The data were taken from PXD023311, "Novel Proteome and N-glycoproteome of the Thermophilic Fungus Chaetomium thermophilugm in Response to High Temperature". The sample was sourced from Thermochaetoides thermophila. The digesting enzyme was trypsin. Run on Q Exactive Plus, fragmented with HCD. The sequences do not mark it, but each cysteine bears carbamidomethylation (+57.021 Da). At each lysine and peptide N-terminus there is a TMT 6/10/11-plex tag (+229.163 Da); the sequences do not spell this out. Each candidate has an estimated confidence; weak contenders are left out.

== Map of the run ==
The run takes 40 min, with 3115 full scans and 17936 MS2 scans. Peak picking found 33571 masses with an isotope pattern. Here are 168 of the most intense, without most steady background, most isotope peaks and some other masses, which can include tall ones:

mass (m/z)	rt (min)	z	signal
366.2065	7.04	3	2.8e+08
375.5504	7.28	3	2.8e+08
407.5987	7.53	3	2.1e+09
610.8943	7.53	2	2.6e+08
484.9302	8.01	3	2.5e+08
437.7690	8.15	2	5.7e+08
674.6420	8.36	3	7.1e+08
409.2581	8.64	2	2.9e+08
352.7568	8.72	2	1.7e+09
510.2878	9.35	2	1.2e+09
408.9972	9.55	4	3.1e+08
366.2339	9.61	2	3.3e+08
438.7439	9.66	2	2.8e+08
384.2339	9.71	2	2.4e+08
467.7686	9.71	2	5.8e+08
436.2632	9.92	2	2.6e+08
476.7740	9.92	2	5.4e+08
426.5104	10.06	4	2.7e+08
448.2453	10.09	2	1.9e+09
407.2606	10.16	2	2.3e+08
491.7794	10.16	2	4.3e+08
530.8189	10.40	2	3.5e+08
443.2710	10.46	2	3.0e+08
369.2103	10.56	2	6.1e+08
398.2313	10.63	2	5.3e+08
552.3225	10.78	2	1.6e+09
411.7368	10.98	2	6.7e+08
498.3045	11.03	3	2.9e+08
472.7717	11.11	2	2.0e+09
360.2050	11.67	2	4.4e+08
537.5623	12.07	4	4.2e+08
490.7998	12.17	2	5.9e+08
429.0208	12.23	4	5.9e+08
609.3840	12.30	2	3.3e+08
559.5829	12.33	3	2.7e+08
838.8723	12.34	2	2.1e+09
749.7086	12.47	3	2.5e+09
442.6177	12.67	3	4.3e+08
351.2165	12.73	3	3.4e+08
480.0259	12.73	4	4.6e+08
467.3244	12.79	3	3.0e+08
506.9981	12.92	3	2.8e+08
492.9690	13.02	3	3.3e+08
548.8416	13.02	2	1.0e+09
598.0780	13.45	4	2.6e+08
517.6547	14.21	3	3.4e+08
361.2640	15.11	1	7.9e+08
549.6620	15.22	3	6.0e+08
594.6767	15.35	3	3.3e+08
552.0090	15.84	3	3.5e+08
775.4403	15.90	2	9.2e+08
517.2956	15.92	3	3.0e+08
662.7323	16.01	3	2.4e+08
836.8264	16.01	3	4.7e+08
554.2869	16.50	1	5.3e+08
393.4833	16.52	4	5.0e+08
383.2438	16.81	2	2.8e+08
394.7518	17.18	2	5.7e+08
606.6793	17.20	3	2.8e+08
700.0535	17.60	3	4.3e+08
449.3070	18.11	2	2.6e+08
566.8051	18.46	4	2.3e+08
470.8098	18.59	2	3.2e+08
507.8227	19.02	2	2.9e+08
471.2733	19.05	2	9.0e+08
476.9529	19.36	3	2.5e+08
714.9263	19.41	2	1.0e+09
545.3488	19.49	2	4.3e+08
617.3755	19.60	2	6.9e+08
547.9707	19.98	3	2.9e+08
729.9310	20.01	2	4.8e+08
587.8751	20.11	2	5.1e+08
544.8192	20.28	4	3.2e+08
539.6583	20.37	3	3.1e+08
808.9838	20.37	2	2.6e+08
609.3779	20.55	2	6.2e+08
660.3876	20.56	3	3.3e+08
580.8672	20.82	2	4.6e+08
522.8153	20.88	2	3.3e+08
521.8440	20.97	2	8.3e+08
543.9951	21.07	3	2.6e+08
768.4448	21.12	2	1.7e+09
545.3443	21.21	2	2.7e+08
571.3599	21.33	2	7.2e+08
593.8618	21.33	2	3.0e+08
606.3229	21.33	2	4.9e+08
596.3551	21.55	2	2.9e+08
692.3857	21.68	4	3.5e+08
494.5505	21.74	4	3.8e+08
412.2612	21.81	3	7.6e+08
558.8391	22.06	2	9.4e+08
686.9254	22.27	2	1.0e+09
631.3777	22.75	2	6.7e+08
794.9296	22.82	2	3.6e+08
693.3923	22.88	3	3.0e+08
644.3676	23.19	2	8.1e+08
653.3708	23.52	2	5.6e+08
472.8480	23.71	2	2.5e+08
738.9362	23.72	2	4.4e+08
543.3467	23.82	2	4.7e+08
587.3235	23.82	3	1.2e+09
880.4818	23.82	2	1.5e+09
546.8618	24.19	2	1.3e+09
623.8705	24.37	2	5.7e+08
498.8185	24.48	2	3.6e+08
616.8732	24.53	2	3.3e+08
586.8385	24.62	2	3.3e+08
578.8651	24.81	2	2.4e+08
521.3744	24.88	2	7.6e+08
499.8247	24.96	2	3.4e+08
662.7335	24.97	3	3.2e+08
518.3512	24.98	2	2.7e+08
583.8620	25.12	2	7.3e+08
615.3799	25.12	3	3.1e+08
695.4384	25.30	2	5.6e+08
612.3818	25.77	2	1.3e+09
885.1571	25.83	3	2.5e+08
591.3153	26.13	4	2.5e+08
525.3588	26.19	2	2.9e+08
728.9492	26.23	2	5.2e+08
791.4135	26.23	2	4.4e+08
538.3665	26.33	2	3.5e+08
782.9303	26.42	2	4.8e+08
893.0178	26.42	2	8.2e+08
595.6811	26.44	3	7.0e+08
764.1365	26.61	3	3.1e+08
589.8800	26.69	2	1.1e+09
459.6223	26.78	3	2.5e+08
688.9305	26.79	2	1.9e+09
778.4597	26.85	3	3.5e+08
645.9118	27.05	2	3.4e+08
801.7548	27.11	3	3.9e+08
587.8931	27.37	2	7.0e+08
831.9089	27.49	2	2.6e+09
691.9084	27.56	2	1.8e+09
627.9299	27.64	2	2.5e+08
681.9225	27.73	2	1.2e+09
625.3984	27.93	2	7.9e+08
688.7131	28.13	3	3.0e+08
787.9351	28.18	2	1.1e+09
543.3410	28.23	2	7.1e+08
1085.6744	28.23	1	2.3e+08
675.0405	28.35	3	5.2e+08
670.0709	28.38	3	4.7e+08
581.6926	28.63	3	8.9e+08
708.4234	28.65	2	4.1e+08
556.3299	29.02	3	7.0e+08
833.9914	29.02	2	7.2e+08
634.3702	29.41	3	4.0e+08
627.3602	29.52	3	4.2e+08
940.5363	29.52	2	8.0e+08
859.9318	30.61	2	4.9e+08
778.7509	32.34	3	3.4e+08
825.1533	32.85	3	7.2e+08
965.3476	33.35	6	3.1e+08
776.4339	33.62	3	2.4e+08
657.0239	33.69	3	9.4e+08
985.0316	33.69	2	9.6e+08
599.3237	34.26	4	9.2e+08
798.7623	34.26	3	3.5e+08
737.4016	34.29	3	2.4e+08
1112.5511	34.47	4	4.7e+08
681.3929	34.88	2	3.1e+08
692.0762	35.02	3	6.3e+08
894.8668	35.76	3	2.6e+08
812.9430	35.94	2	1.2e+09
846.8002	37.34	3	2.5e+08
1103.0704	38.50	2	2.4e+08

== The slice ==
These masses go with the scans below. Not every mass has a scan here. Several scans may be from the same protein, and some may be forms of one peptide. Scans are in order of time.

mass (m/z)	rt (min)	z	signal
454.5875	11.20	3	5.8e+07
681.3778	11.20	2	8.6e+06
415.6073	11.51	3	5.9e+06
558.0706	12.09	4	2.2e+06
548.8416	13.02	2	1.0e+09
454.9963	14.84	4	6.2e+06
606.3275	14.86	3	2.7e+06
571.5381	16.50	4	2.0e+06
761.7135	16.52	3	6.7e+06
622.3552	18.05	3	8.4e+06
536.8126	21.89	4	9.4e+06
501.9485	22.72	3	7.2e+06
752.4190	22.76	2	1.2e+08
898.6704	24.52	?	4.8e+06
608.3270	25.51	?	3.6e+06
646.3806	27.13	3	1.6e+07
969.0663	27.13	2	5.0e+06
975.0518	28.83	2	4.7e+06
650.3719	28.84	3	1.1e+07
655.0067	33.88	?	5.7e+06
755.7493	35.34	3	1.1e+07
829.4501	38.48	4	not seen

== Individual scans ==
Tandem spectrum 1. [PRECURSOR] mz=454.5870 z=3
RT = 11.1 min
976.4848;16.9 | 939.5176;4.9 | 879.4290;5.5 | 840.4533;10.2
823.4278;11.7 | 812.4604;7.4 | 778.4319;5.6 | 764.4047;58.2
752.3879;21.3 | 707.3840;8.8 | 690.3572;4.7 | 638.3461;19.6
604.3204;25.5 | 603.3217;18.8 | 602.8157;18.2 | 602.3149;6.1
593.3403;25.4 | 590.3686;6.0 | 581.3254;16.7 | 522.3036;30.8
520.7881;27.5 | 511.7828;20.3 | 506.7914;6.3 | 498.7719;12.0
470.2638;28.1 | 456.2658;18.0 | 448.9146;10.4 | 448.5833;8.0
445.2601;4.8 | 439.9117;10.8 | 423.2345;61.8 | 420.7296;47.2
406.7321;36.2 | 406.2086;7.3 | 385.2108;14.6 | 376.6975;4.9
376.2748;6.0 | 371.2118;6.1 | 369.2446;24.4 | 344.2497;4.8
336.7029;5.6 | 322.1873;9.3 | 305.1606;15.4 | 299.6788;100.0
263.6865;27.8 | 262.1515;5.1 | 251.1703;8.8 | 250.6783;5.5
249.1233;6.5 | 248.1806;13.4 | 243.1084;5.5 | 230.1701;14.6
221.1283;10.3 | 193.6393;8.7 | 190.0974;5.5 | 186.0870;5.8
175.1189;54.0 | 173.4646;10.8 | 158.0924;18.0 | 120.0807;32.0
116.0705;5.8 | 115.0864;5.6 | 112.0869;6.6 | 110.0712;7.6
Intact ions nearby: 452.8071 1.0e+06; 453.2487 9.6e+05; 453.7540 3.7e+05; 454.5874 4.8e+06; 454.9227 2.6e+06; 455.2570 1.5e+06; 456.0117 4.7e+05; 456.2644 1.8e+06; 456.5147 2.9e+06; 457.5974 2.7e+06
ID: RPDGNAVTFR [99%]
Protein: Riboflavin synthase (CTHT_0052740, G0SDR7, Chaetomium thermophilum)
Ions assigned: 175.1189 (y1 +R), 322.1873 (y2 +F), 423.2345 (y3 +T), 522.3036 (y4 +V), 593.3403 (y5 +A), 707.3840 (y6 +N), 764.4047 (y7 +G), 879.4290 (y8 +D), 976.4848 (y9 +P), 193.6393 (b1^2 +R), 299.6788 (b3^2 +PD), 385.2108 (b5^2 +GN), 840.4533 (b6 +A), 420.7296 (b6^2), 939.5176 (b7 +V), 470.2638 (b7^2), 520.7881 (b8^2 +T), 158.0924 (y1-17), 305.1606 (y2-17), 406.2086 (y3-17), 690.3572 (y6-17), 581.3254 (b3-17), 638.3461 (b4-17), 752.3879 (b5-17), 376.6975 (b5-17^2), 823.4278 (b6-17), 511.7828 (b8-18^2), 812.4604 (a6), 448.5833 (p-18^3), 448.9146 (p-17^3), 186.0870 (internal NA), 221.1283 (internal TF-28), 243.1084 (internal GNA), 249.1233 (internal TF), 112.0869 (imm. R-17), 120.0807 (imm. F), 230.1701 (tag ion)

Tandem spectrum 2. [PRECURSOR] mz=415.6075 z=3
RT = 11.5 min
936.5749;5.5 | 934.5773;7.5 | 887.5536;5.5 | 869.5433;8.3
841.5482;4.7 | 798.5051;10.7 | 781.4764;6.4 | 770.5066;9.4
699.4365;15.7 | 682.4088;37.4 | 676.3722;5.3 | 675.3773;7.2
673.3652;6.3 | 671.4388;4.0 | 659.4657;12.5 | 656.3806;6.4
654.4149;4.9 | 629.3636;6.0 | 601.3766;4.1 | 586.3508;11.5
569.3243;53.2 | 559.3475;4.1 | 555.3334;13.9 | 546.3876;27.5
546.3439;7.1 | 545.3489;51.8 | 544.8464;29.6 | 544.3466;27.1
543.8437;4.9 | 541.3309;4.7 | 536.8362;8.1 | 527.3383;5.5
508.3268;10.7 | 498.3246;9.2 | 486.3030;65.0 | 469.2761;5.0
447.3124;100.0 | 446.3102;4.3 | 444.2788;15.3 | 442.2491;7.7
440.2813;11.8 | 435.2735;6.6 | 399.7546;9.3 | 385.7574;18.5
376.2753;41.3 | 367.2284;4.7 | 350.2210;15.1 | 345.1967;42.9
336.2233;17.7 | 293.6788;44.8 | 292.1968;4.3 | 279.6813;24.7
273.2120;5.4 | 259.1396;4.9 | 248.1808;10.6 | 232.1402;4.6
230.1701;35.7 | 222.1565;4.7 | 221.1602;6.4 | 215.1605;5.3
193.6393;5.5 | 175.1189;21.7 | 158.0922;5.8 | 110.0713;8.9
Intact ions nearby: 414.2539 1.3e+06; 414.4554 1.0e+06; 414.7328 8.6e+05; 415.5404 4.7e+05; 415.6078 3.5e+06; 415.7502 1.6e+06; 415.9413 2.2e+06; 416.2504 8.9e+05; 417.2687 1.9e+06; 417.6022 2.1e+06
ID: RAELVAK [98%]
Protein: Nucleosome assembly protein (CTHT_0061330, G0SFA2, Chaetomium thermophilum)
Ions assigned: 376.2753 (y1 +K), 447.3124 (y2 +A), 659.4657 (y4 +LV), 193.6393 (b1^2 +R), 586.3508 (b3 +AE), 293.6788 (b3^2), 699.4365 (b4 +L), 350.2210 (b4^2), 798.5051 (b5 +V), 399.7546 (b5^2), 869.5433 (b6 +A), 435.2735 (b6^2), 440.2813 (b2-17), 569.3243 (b3-17), 682.4088 (b4-17), 781.4764 (b5-17), 671.4388 (a4), 770.5066 (a5), 841.5482 (a6), 230.1701 (tag ion)

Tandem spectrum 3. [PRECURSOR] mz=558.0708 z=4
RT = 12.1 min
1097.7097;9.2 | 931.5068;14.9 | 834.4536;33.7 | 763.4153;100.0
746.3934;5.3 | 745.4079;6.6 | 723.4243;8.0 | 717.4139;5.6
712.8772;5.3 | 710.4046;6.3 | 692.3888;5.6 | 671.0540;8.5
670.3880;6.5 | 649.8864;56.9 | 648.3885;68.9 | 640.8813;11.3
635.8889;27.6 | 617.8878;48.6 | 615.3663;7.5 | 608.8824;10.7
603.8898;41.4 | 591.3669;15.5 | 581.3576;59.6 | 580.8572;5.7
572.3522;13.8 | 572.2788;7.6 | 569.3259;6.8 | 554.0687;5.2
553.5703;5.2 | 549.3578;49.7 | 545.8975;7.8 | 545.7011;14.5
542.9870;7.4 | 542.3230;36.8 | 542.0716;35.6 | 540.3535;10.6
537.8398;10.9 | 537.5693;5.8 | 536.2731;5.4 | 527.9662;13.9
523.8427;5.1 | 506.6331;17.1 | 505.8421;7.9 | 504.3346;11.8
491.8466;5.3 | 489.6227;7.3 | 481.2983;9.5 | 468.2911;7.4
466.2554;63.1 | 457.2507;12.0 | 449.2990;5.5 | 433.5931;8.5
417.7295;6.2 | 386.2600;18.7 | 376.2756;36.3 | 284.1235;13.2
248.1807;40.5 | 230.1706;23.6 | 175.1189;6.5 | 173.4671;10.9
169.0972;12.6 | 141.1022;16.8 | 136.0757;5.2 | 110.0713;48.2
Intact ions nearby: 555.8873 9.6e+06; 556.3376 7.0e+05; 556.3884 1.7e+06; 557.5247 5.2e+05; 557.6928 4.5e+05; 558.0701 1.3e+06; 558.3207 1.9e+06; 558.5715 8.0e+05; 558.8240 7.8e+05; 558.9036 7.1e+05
ID: M[+15.9949]KLNISHPAN[+0.9840]GSQK [99%]
Protein: 40S ribosomal protein S6 (CTHT_0005340, G0RY43, Chaetomium thermophilum)
Ions assigned: 376.2756 (y1 +K), 504.3346 (y2 +Q), 591.3669 (y3 +S), 648.3885 (y4 +G), 763.4153 (y5 +N[+0.9840]), 834.4536 (y6 +A), 417.7295 (y6^2), 931.5068 (y7 +P), 466.2554 (y7^2), 481.2983 (b4^2), 537.8398 (b5^2 +I), 581.3576 (b6^2 +S), 649.8864 (b7^2 +H), 433.5931 (b7^3), 489.6227 (b9^3 +PA), 527.9662 (b10^3 +N[+0.9840]), 745.4079 (y5-18), 746.3934 (y5-17), 457.2507 (y7-18^2), 1097.7097 (b6-64), 572.3522 (b6-18^2), 640.8813 (b7-18^2), 542.0716 (p-64^4), 553.5703 (p-18^4), 141.1022 (internal PA-28), 169.0972 (internal PA), 284.1235 (internal PAN[+0.9840]), 110.0713 (imm. H), 230.1706 (tag ion), 542.3230 (p-64^4 13C)

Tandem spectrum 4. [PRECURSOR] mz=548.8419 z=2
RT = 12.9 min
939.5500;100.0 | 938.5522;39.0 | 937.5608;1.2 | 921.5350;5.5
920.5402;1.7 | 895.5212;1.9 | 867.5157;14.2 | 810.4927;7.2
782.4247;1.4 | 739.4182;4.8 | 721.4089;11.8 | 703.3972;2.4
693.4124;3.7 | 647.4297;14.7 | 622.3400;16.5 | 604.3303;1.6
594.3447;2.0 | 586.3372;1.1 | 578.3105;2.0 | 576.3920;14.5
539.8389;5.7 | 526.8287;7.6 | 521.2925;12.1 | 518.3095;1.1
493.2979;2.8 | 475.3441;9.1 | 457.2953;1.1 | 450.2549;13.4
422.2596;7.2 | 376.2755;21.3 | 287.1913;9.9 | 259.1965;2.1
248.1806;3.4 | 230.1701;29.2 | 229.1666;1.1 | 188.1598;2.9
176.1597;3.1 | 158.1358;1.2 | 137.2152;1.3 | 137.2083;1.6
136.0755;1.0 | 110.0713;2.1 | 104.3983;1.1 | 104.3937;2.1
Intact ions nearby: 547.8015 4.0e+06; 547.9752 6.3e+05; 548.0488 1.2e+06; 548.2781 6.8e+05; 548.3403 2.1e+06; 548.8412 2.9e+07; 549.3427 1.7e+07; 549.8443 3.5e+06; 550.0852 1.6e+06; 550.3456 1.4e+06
ID: not identified

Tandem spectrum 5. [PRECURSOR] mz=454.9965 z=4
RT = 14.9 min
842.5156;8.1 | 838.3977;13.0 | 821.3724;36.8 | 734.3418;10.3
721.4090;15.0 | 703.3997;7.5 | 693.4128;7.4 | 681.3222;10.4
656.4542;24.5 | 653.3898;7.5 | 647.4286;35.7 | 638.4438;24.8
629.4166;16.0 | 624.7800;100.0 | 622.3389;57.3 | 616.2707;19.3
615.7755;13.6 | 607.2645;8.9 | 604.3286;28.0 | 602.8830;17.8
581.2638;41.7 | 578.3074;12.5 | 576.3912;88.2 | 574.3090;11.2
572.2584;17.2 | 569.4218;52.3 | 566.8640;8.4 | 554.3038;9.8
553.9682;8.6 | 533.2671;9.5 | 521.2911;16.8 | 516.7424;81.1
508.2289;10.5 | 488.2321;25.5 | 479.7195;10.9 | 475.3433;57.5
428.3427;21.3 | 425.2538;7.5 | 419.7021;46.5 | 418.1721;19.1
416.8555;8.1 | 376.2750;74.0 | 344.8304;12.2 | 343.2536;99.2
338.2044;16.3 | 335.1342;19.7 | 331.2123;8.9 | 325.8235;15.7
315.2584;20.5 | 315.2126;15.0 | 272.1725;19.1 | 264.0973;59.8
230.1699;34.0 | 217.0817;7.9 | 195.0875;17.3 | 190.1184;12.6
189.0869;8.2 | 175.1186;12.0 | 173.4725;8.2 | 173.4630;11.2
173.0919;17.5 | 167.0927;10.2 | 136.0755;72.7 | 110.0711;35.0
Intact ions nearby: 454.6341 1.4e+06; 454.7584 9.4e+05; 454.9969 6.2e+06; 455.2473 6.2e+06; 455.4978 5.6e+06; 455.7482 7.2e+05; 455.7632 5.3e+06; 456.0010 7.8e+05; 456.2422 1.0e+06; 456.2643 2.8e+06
ID: LLLSEGHSCYRPR [99%]
Protein: 40S ribosomal protein S6 (CTHT_0005340, G0RY43, Chaetomium thermophilum)
Ions assigned: 175.1186 (y1 +R), 272.1725 (y2 +P), 838.3977 (y6), 419.7021 (y6^2), 488.2321 (y7^2 +H), 325.8235 (y7^3), 516.7424 (y8^2 +G), 344.8304 (y8^3), 581.2638 (y9^2 +E), 624.7800 (y10^2 +S), 416.8555 (y10^3), 681.3222 (y11^2 +L), 343.2536 (b1 +L), 569.4218 (b3 +LL), 656.4542 (b4 +S), 842.5156 (b6 +EG), 574.3090 (y4-17), 734.3418 (y5-17), 821.3724 (y6-17), 479.7195 (y7-17^2), 508.2289 (y8-17^2), 572.2584 (y9-18^2), 615.7755 (y10-18^2), 616.2707 (y10-17^2), 638.4438 (b4-18), 315.2584 (a1), 428.3427 (a2), 167.0927 (internal GH-28), 189.0869 (internal SE-28), 195.0875 (internal GH), 217.0817 (internal SE), 110.0711 (imm. H), 136.0755 (imm. Y), 230.1699 (tag ion)

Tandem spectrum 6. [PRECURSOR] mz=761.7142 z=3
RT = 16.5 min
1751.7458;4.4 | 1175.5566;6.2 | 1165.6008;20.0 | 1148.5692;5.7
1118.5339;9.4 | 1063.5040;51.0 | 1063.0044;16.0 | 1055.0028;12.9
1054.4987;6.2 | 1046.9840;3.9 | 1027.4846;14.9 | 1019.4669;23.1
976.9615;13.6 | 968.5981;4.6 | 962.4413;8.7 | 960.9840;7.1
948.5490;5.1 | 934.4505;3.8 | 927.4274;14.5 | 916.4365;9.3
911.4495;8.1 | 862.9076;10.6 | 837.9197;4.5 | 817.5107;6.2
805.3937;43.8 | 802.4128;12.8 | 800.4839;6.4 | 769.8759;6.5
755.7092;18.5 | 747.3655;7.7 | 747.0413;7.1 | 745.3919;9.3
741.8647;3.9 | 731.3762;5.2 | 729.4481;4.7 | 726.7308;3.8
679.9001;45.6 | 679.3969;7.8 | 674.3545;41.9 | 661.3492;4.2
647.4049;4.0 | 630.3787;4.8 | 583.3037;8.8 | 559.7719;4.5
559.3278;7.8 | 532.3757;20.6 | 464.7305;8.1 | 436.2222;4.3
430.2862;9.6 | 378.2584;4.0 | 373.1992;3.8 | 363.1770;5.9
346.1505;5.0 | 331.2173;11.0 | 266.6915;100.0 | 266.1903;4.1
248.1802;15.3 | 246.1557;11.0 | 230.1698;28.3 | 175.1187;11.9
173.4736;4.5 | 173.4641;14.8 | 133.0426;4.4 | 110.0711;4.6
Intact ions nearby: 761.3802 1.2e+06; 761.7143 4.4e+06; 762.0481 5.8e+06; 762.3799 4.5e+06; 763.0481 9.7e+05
ID: TVEDAGCGVGCMAVDKR [99%]
Protein: E3 ubiquitin-protein ligase PEP5 (CTHT_0015500, G0S204, Chaetomium thermophilum)
Ions assigned: 175.1187 (y1 +R), 532.3757 (y2 +K), 266.6915 (y2^2), 647.4049 (y3 +D), 817.5107 (y5 +AV), 948.5490 (y6 +M), 1165.6008 (y8 +GC), 583.3037 (y8^2), 661.3492 (y10^2 +GV), 769.8759 (y12^2 +GC), 805.3937 (y13^2 +A), 862.9076 (y14^2 +D), 927.4274 (y15^2 +E), 976.9615 (y16^2 +V), 331.2173 (b1 +T), 430.2862 (b2 +V), 559.3278 (b3 +E), 674.3545 (b4 +D), 745.3919 (b5 +A), 802.4128 (b6 +G), 962.4413 (b7 +C), 1019.4669 (b8 +G), 1118.5339 (b9 +V), 1175.5566 (b10 +G), 1751.7458 (b15), 1055.0028 (b16^2 +K), 630.3787 (y3-17), 729.4481 (y4-17), 800.4839 (y5-17), 1148.5692 (y8-17), 934.4505 (a7), 755.7092 (p-18^3), 133.0426 (imm. C(cam)), 230.1698 (tag ion)

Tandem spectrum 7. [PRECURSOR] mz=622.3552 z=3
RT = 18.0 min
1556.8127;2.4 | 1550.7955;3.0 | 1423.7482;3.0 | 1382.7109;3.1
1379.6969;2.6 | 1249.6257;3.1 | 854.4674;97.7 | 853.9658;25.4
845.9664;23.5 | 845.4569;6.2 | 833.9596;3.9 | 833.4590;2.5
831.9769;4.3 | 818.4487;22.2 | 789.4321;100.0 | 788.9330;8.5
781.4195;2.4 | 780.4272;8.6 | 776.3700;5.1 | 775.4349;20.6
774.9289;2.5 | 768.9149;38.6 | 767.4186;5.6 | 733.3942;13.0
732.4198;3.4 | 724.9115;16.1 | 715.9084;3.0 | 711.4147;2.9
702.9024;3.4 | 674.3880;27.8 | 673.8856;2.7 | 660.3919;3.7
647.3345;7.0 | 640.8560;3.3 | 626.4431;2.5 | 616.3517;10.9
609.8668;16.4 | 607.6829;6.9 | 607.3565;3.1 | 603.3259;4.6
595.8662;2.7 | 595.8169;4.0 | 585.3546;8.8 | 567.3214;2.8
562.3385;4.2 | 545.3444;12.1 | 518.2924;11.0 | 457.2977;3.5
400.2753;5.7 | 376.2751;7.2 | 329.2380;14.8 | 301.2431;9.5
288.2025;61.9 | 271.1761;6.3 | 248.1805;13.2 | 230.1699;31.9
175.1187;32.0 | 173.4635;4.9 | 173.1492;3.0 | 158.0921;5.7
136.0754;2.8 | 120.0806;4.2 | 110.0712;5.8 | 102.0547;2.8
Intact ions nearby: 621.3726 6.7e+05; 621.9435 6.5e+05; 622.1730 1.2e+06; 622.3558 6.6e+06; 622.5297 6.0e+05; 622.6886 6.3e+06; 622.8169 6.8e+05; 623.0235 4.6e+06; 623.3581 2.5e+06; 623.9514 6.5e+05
ID: VAGQFKEETELR [99%]
Protein: E3 ubiquitin-protein ligase PEP5 (CTHT_0015500, G0S204, Chaetomium thermophilum)
Ions assigned: 175.1187 (y1 +R), 288.2025 (y2 +L), 518.2924 (y4 +TE), 647.3345 (y5 +E), 776.3700 (y6 +E), 567.3214 (y7^2 +K), 640.8560 (y8^2 +F), 733.3942 (y10^2 +GQ), 768.9149 (y11^2 +A), 329.2380 (b1 +V), 400.2753 (b2 +A), 457.2977 (b3 +G), 585.3546 (b4 +Q), 732.4198 (b5 +F), 545.3444 (b6^2 +K), 609.8668 (b7^2 +E), 674.3880 (b8^2 +E), 724.9115 (b9^2 +T), 789.4321 (b10^2 +E), 845.9664 (b11^2 +L), 158.0921 (y1-17), 271.1761 (y2-17), 715.9084 (b9-18^2), 780.4272 (b10-18^2), 301.2431 (a1), 616.3517 (p-18^3), 102.0547 (imm. E), 120.0806 (imm. F), 230.1699 (tag ion)

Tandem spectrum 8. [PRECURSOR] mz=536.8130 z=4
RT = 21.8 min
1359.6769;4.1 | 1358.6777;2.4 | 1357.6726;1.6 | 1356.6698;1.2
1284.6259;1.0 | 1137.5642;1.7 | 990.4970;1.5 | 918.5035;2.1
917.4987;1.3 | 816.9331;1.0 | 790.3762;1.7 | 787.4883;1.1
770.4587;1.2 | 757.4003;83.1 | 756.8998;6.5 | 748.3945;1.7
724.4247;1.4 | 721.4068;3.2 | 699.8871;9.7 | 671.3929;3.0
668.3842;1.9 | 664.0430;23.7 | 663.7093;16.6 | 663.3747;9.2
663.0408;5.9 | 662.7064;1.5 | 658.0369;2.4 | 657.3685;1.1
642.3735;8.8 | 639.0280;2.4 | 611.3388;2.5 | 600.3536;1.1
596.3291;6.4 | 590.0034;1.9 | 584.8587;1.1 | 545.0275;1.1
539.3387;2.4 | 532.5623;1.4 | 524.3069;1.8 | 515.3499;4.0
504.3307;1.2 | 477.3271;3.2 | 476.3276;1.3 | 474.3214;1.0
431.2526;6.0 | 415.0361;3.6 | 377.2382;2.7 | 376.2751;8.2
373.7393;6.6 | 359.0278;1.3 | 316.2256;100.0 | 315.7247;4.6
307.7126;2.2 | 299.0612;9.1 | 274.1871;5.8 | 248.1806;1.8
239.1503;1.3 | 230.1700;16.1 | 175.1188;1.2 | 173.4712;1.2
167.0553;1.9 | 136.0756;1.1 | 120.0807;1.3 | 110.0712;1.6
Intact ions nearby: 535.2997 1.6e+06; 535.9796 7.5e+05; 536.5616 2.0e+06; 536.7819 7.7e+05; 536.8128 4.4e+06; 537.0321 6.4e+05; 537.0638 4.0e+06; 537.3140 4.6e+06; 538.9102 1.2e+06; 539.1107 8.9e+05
ID: FFSLSKDDDVRK [99%]
Protein: 40S ribosomal protein S6 (CTHT_0005340, G0RY43, Chaetomium thermophilum)
Ions assigned: 376.2751 (y1 +K), 316.2256 (y3^2 +VR), 373.7393 (y4^2 +D), 431.2526 (y5^2 +D), 590.0034 (y11^3), 377.2382 (b1 +F), 524.3069 (b2 +F), 611.3388 (b3 +S), 724.4247 (b4 +L), 584.8587 (b6^2 +SK), 642.3735 (b7^2 +D), 699.8871 (b8^2 +D), 757.4003 (b9^2 +D), 515.3499 (y2-17), 307.7126 (y3-17^2), 748.3945 (b9-18^2), 120.0807 (imm. F), 230.1700 (tag ion)

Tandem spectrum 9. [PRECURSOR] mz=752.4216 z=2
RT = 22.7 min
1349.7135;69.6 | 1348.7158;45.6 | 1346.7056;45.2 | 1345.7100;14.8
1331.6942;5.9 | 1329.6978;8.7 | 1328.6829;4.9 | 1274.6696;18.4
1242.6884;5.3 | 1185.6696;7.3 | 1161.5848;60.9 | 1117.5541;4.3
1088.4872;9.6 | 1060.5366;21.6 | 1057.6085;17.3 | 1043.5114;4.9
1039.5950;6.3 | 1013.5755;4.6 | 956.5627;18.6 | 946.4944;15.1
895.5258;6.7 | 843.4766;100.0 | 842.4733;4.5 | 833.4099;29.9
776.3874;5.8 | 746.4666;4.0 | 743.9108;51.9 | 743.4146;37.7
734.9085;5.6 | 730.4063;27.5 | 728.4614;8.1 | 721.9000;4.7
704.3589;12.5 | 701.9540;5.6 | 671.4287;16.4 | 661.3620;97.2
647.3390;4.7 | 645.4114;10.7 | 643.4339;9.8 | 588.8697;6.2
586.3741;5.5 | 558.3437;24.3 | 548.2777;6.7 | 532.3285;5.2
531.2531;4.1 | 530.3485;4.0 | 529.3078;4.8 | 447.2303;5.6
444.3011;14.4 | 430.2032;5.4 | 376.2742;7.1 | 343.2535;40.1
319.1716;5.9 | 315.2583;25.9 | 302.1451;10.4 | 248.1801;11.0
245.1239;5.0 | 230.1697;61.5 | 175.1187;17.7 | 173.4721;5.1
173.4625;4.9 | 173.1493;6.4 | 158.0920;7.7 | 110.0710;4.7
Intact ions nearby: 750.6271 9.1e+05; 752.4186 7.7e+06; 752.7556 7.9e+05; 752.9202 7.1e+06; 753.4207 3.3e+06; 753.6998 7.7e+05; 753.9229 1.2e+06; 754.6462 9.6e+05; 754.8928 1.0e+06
ID: LTNLGDLTQGSR [99%]
Protein: Riboflavin synthase (CTHT_0052740, G0SDR7, Chaetomium thermophilum)
Ions assigned: 175.1187 (y1 +R), 319.1716 (y3 +GS), 447.2303 (y4 +Q), 548.2777 (y5 +T), 661.3620 (y6 +L), 776.3874 (y7 +D), 833.4099 (y8 +G), 946.4944 (y9 +L), 1060.5366 (y10 +N), 1161.5848 (y11 +T), 343.2535 (b1 +L), 444.3011 (b2 +T), 558.3437 (b3 +N), 671.4287 (b4 +L), 843.4766 (b6 +GD), 956.5627 (b7 +L), 1057.6085 (b8 +T), 1185.6696 (b9 +Q), 1242.6884 (b10 +G), 158.0920 (y1-17), 245.1239 (y2-17), 302.1451 (y3-17), 430.2032 (y4-17), 531.2531 (y5-17), 1043.5114 (y10-17), 1039.5950 (b8-18), 315.2583 (a1), 530.3485 (a3), 643.4339 (a4), 743.4146 (p-18^2), 743.9108 (p-17^2), 230.1697 (tag ion)

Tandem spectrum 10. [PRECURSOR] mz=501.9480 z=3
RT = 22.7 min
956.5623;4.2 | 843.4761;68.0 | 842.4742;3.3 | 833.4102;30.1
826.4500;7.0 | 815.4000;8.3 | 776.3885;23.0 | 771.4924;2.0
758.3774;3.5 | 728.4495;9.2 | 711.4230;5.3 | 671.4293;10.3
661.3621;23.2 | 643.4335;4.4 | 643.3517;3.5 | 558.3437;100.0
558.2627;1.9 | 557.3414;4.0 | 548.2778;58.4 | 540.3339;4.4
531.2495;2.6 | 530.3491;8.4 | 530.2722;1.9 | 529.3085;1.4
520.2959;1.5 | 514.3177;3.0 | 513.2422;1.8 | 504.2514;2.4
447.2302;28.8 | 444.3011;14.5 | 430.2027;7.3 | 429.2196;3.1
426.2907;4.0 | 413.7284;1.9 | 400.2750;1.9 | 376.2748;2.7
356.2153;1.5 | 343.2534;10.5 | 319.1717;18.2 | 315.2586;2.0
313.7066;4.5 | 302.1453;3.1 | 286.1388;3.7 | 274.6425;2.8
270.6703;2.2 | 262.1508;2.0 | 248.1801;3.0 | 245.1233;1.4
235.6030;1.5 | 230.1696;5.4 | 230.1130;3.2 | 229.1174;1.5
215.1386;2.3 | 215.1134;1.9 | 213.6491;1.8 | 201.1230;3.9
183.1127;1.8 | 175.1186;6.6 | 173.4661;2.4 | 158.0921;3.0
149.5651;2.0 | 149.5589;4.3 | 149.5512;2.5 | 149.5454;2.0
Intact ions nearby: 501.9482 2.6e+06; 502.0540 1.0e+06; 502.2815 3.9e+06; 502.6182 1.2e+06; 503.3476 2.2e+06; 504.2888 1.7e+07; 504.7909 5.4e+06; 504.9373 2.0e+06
Same neutral mass as scan 9, at another charge and at about the same time. The peaks in common include scan 9's b7, y1, y3, y4, y5, y6, y7 and y8.
ID: LTNLGDLTQGSR [99%]
Protein: Riboflavin synthase (CTHT_0052740, G0SDR7, Chaetomium thermophilum)
Ions assigned: 175.1186 (y1 +R), 262.1508 (y2 +S), 319.1717 (y3 +G), 447.2302 (y4 +Q), 548.2778 (y5 +T), 274.6425 (y5^2), 661.3621 (y6 +L), 776.3885 (y7 +D), 833.4102 (y8 +G), 343.2534 (b1 +L), 444.3011 (b2 +T), 558.3437 (b3 +N), 671.4293 (b4 +L), 728.4495 (b5 +G), 843.4761 (b6 +D), 956.5623 (b7 +L), 158.0921 (y1-17), 245.1233 (y2-17), 302.1453 (y3-17), 429.2196 (y4-18), 430.2027 (y4-17), 215.1134 (y4-18^2), 530.2722 (y5-18), 531.2495 (y5-17), 643.3517 (y6-18), 758.3774 (y7-18), 815.4000 (y8-18), 426.2907 (b2-18), 540.3339 (b3-18), 711.4230 (b5-17), 826.4500 (b6-17), 315.2586 (a1), 530.3491 (a3), 643.4335 (a4), 201.1230 (internal DL-28), 215.1386 (internal LT), 229.1174 (internal DL), 230.1130 (internal TQ), 286.1388 (internal LGD), 230.1696 (tag ion)

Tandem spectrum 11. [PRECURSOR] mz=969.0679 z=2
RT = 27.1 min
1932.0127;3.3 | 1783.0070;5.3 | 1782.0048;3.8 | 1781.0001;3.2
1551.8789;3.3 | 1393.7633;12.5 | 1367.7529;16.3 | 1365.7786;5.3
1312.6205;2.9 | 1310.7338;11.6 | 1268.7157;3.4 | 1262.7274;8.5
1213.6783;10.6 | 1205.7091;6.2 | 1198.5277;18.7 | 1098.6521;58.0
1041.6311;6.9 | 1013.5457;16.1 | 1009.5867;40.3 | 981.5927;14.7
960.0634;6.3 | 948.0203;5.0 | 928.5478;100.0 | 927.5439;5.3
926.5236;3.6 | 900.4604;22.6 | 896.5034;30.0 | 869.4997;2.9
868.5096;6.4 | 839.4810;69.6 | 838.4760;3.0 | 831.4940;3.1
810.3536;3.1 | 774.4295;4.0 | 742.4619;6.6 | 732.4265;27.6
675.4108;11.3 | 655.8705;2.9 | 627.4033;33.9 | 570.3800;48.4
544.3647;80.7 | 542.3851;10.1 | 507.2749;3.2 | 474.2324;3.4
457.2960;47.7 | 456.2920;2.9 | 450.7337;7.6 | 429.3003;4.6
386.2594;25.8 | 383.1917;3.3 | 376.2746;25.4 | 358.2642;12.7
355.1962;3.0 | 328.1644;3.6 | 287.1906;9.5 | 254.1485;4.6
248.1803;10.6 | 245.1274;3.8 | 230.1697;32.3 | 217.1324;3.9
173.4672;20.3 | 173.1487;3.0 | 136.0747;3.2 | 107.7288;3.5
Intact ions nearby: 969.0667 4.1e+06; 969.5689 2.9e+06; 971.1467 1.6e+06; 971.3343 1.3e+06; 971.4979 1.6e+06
ID: GVALGPN[+0.9840]GIPVGMPAK [99%]
Protein: Nucleolar protein 58 (CTHT_0006520, G0RYF6, Chaetomium thermophilum)
Ions assigned: 376.2746 (y1 +K), 544.3647 (y3 +PA), 675.4108 (y4 +M), 732.4265 (y5 +G), 831.4940 (y6 +V), 928.5478 (y7 +P), 1041.6311 (y8 +I), 1098.6521 (y9 +G), 1213.6783 (y10 +N[+0.9840]), 1310.7338 (y11 +P), 655.8705 (y11^2), 1367.7529 (y12 +G), 1551.8789 (y14 +AL), 287.1906 (b1 +G), 386.2594 (b2 +V), 457.2960 (b3 +A), 570.3800 (b4 +L), 627.4033 (b5 +G), 839.4810 (b7 +PN[+0.9840]), 896.5034 (b8 +G), 1009.5867 (b9 +I), 1205.7091 (b11 +PV), 1262.7274 (b12 +G), 1393.7633 (b13 +M), 358.2642 (a2), 429.3003 (a3), 542.3851 (a4), 868.5096 (a8), 981.5927 (a9), 1365.7786 (a13), 960.0634 (p-18^2), 254.1485 (internal PVG), 383.1917 (internal LGPN[+0.9840]), 230.1697 (tag ion)

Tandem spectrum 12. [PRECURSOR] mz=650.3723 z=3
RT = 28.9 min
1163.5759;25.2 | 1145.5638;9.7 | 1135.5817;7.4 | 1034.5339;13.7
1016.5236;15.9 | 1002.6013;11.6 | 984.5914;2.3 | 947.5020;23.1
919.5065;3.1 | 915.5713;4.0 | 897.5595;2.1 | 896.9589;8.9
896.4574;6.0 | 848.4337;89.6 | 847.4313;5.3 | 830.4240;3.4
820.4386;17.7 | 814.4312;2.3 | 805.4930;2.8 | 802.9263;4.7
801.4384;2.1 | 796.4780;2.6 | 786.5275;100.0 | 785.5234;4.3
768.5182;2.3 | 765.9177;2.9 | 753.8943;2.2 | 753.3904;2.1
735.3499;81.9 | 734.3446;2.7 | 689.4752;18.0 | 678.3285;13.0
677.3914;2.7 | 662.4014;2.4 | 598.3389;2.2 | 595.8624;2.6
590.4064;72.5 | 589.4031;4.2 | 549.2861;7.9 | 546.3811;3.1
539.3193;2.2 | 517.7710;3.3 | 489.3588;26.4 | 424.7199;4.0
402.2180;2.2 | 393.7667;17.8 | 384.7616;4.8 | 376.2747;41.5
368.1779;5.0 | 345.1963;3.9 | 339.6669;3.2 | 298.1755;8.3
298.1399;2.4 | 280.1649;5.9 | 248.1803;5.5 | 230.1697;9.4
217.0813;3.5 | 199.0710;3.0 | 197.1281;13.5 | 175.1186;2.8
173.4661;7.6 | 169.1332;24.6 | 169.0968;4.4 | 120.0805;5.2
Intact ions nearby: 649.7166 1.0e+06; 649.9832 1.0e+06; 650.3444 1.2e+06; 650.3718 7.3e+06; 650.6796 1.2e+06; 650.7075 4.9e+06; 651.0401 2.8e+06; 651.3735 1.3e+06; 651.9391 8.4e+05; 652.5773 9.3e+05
ID: DGFEGLVSEPVTIK [99%]
Protein: Nucleosome assembly protein (CTHT_0061330, G0SFA2, Chaetomium thermophilum)
Ions assigned: 376.2747 (y1 +K), 489.3588 (y2 +I), 590.4064 (y3 +T), 689.4752 (y4 +V), 786.5275 (y5 +P), 393.7667 (y5^2), 915.5713 (y6 +E), 1002.6013 (y7 +S), 345.1963 (b1 +D), 402.2180 (b2 +G), 549.2861 (b3 +F), 678.3285 (b4 +E), 735.3499 (b5 +G), 848.4337 (b6 +L), 947.5020 (b7 +V), 1034.5339 (b8 +S), 1163.5759 (b9 +E), 768.5182 (y5-18), 384.7616 (y5-18^2), 897.5595 (y6-18), 984.5914 (y7-18), 830.4240 (b6-18), 1016.5236 (b8-18), 1145.5638 (b9-18), 820.4386 (a6), 919.5065 (a7), 1135.5817 (a9), 169.1332 (internal PV-28), 197.1281 (internal PV), 199.0710 (internal SE-18), 217.0813 (internal SE), 280.1649 (internal PVT-18), 298.1755 (internal PVT), 120.0805 (imm. F), 230.1697 (tag ion)

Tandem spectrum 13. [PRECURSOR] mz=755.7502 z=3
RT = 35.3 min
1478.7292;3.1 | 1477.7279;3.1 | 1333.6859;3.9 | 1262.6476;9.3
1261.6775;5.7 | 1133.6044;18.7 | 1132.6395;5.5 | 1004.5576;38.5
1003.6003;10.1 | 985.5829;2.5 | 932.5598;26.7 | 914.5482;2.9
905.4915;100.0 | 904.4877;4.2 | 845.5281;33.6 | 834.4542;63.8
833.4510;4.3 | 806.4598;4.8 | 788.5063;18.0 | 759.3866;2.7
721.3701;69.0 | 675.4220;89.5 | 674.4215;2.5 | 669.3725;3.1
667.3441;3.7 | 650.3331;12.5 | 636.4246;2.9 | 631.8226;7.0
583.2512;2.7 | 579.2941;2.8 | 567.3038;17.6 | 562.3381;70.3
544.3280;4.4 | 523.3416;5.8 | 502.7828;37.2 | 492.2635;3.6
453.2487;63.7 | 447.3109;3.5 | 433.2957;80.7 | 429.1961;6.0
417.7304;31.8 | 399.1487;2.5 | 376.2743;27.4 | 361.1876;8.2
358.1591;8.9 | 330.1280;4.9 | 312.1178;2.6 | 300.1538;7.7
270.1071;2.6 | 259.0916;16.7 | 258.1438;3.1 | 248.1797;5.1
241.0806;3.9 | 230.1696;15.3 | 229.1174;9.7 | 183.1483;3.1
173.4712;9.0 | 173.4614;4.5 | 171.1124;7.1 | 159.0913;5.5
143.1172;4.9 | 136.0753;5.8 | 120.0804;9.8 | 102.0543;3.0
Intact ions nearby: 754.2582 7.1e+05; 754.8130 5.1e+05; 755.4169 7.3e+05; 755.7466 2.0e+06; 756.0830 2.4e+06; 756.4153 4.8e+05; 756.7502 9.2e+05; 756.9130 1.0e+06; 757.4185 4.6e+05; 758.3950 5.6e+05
ID: FDSAAIAVEEASGILEGK [99%]
Protein: Nucleolar protein 58 (CTHT_0006520, G0RYF6, Chaetomium thermophilum)
Ions assigned: 376.2743 (y1 +K), 433.2957 (y2 +G), 562.3381 (y3 +E), 675.4220 (y4 +L), 788.5063 (y5 +I), 845.5281 (y6 +G), 932.5598 (y7 +S), 1003.6003 (y8 +A), 1132.6395 (y9 +E), 1261.6775 (y10 +E), 492.2635 (b2 +FD), 579.2941 (b3 +S), 650.3331 (b4 +A), 721.3701 (b5 +A), 834.4542 (b6 +I), 905.4915 (b7 +A), 1004.5576 (b8 +V), 1133.6044 (b9 +E), 1262.6476 (b10 +E), 1333.6859 (b11 +A), 1477.7279 (b13 +SG), 544.3280 (y3-18), 914.5482 (y7-18), 985.5829 (y8-18), 806.4598 (a6), 143.1172 (internal AV-28), 171.1124 (internal AV), 229.1174 (internal VE), 241.0806 (internal EE-18), 258.1438 (internal SGI), 259.0916 (internal EE), 300.1538 (internal AVE), 312.1178 (internal EEA-18), 330.1280 (internal EEA), 358.1591 (internal VEE), 429.1961 (internal AVEE), 102.0543 (imm. E), 120.0804 (imm. F), 230.1696 (tag ion), 1478.7292 (b13 13C)

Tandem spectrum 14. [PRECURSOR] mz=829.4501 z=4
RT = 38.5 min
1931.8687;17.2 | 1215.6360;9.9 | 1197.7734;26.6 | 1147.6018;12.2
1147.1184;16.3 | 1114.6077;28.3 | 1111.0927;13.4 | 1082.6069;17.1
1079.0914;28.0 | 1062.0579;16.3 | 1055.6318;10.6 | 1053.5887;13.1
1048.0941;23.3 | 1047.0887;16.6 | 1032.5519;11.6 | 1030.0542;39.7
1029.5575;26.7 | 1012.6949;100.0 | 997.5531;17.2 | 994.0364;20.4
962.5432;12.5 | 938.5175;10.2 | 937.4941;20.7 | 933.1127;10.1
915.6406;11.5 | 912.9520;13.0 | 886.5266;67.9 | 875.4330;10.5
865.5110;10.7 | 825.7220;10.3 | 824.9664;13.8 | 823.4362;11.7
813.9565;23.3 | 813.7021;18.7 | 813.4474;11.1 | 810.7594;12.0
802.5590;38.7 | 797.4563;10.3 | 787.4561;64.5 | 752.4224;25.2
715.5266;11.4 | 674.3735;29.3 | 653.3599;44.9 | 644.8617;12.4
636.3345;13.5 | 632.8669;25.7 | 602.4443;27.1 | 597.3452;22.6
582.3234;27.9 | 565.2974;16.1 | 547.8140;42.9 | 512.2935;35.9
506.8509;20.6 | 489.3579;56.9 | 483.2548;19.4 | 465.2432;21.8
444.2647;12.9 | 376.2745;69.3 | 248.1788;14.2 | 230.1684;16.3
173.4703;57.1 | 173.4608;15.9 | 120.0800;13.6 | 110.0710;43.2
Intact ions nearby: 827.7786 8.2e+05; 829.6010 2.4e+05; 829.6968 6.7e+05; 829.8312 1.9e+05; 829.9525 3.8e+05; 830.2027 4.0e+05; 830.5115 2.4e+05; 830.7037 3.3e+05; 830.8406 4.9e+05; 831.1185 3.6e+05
ID: VDVMIVHAVALLDELDKELNVM[+15.9949]AM[+15.9949]R [90%]
Protein: Nucleolar protein 58 (CTHT_0006520, G0RYF6, Chaetomium thermophilum)
Ions assigned: 912.9520 (y13^2), 1111.0927 (y17^2), 444.2647 (b2 +VD), 674.3735 (b4 +VM), 787.4561 (b5 +I), 886.5266 (b6 +V), 512.2935 (b7^2 +H), 547.8140 (b8^2 +A), 597.3452 (b9^2 +V), 632.8669 (b10^2 +A), 1079.0914 (y17-64^2), 813.4474 (p-64^4), 110.0710 (imm. H), 230.1684 (tag ion), 813.7021 (p-64^4 13C), 813.9565 (p-64^4 13C2)

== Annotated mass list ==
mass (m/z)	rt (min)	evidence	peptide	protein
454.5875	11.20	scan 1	RPDGNAVTFR	Riboflavin synthase (G0SDR7)
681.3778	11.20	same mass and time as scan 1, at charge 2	RPDGNAVTFR	Riboflavin synthase (G0SDR7)
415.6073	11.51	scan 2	RAELVAK	Nucleosome assembly protein (G0SFA2)
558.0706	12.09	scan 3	M[+15.9949]KLNISHPAN[+0.9840]GSQK	40S ribosomal protein S6 (G0RY43)
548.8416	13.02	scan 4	no label	-
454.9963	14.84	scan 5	LLLSEGHSCYRPR	40S ribosomal protein S6 (G0RY43)
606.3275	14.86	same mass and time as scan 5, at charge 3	LLLSEGHSCYRPR	40S ribosomal protein S6 (G0RY43)
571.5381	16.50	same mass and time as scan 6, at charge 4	TVEDAGCGVGCMAVDKR	E3 ubiquitin-protein ligase PEP5 (G0S204)
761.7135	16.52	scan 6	TVEDAGCGVGCMAVDKR	E3 ubiquitin-protein ligase PEP5 (G0S204)
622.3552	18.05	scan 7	VAGQFKEETELR	E3 ubiquitin-protein ligase PEP5 (G0S204)
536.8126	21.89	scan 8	FFSLSKDDDVRK	40S ribosomal protein S6 (G0RY43)
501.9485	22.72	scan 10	LTNLGDLTQGSR	Riboflavin synthase (G0SDR7)
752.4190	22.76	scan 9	LTNLGDLTQGSR	Riboflavin synthase (G0SDR7)
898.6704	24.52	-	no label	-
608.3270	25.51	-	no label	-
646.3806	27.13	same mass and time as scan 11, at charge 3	GVALGPN[+0.9840]GIPVGMPAK	Nucleolar protein 58 (G0RYF6)
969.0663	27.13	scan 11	GVALGPN[+0.9840]GIPVGMPAK	Nucleolar protein 58 (G0RYF6)
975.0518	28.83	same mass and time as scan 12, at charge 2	DGFEGLVSEPVTIK	Nucleosome assembly protein (G0SFA2)
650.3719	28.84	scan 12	DGFEGLVSEPVTIK	Nucleosome assembly protein (G0SFA2)
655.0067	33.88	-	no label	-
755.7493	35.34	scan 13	FDSAAIAVEEASGILEGK	Nucleolar protein 58 (G0RYF6)
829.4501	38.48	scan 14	VDVMIVHAVALLDELDKELNVM[+15.9949]AM[+15.9949]R	Nucleolar protein 58 (G0RYF6)

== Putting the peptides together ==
- Scans 1, 9 and 10: 2 peptides of Riboflavin synthase (CTHT_0052740, G0SDR7, Chaetomium thermophilum). These scans cover residues 77-88 and 120-129 of its 240 residues.
- Scans 2 and 12: 2 peptides of Nucleosome assembly protein (CTHT_0061330, G0SFA2, Chaetomium thermophilum). These scans cover residues 44-50 and 132-145 of its 330 residues.
- Scans 3, 5 and 8: 3 peptides of 40S ribosomal protein S6 (CTHT_0005340, G0RY43, Chaetomium thermophilum). These scans cover residues 1-14, 75-87 and 144-155 of its 239 residues.
- Scans 6 and 7: 2 peptides of E3 ubiquitin-protein ligase PEP5 (CTHT_0015500, G0S204, Chaetomium thermophilum). These scans cover residues 221-237 and 862-873 of its 999 residues.
- Scans 11, 13 and 14: 3 peptides of Nucleolar protein 58 (CTHT_0006520, G0RYF6, Chaetomium thermophilum). These scans cover residues 51-68, 161-185 and 416-431 of its 582 residues.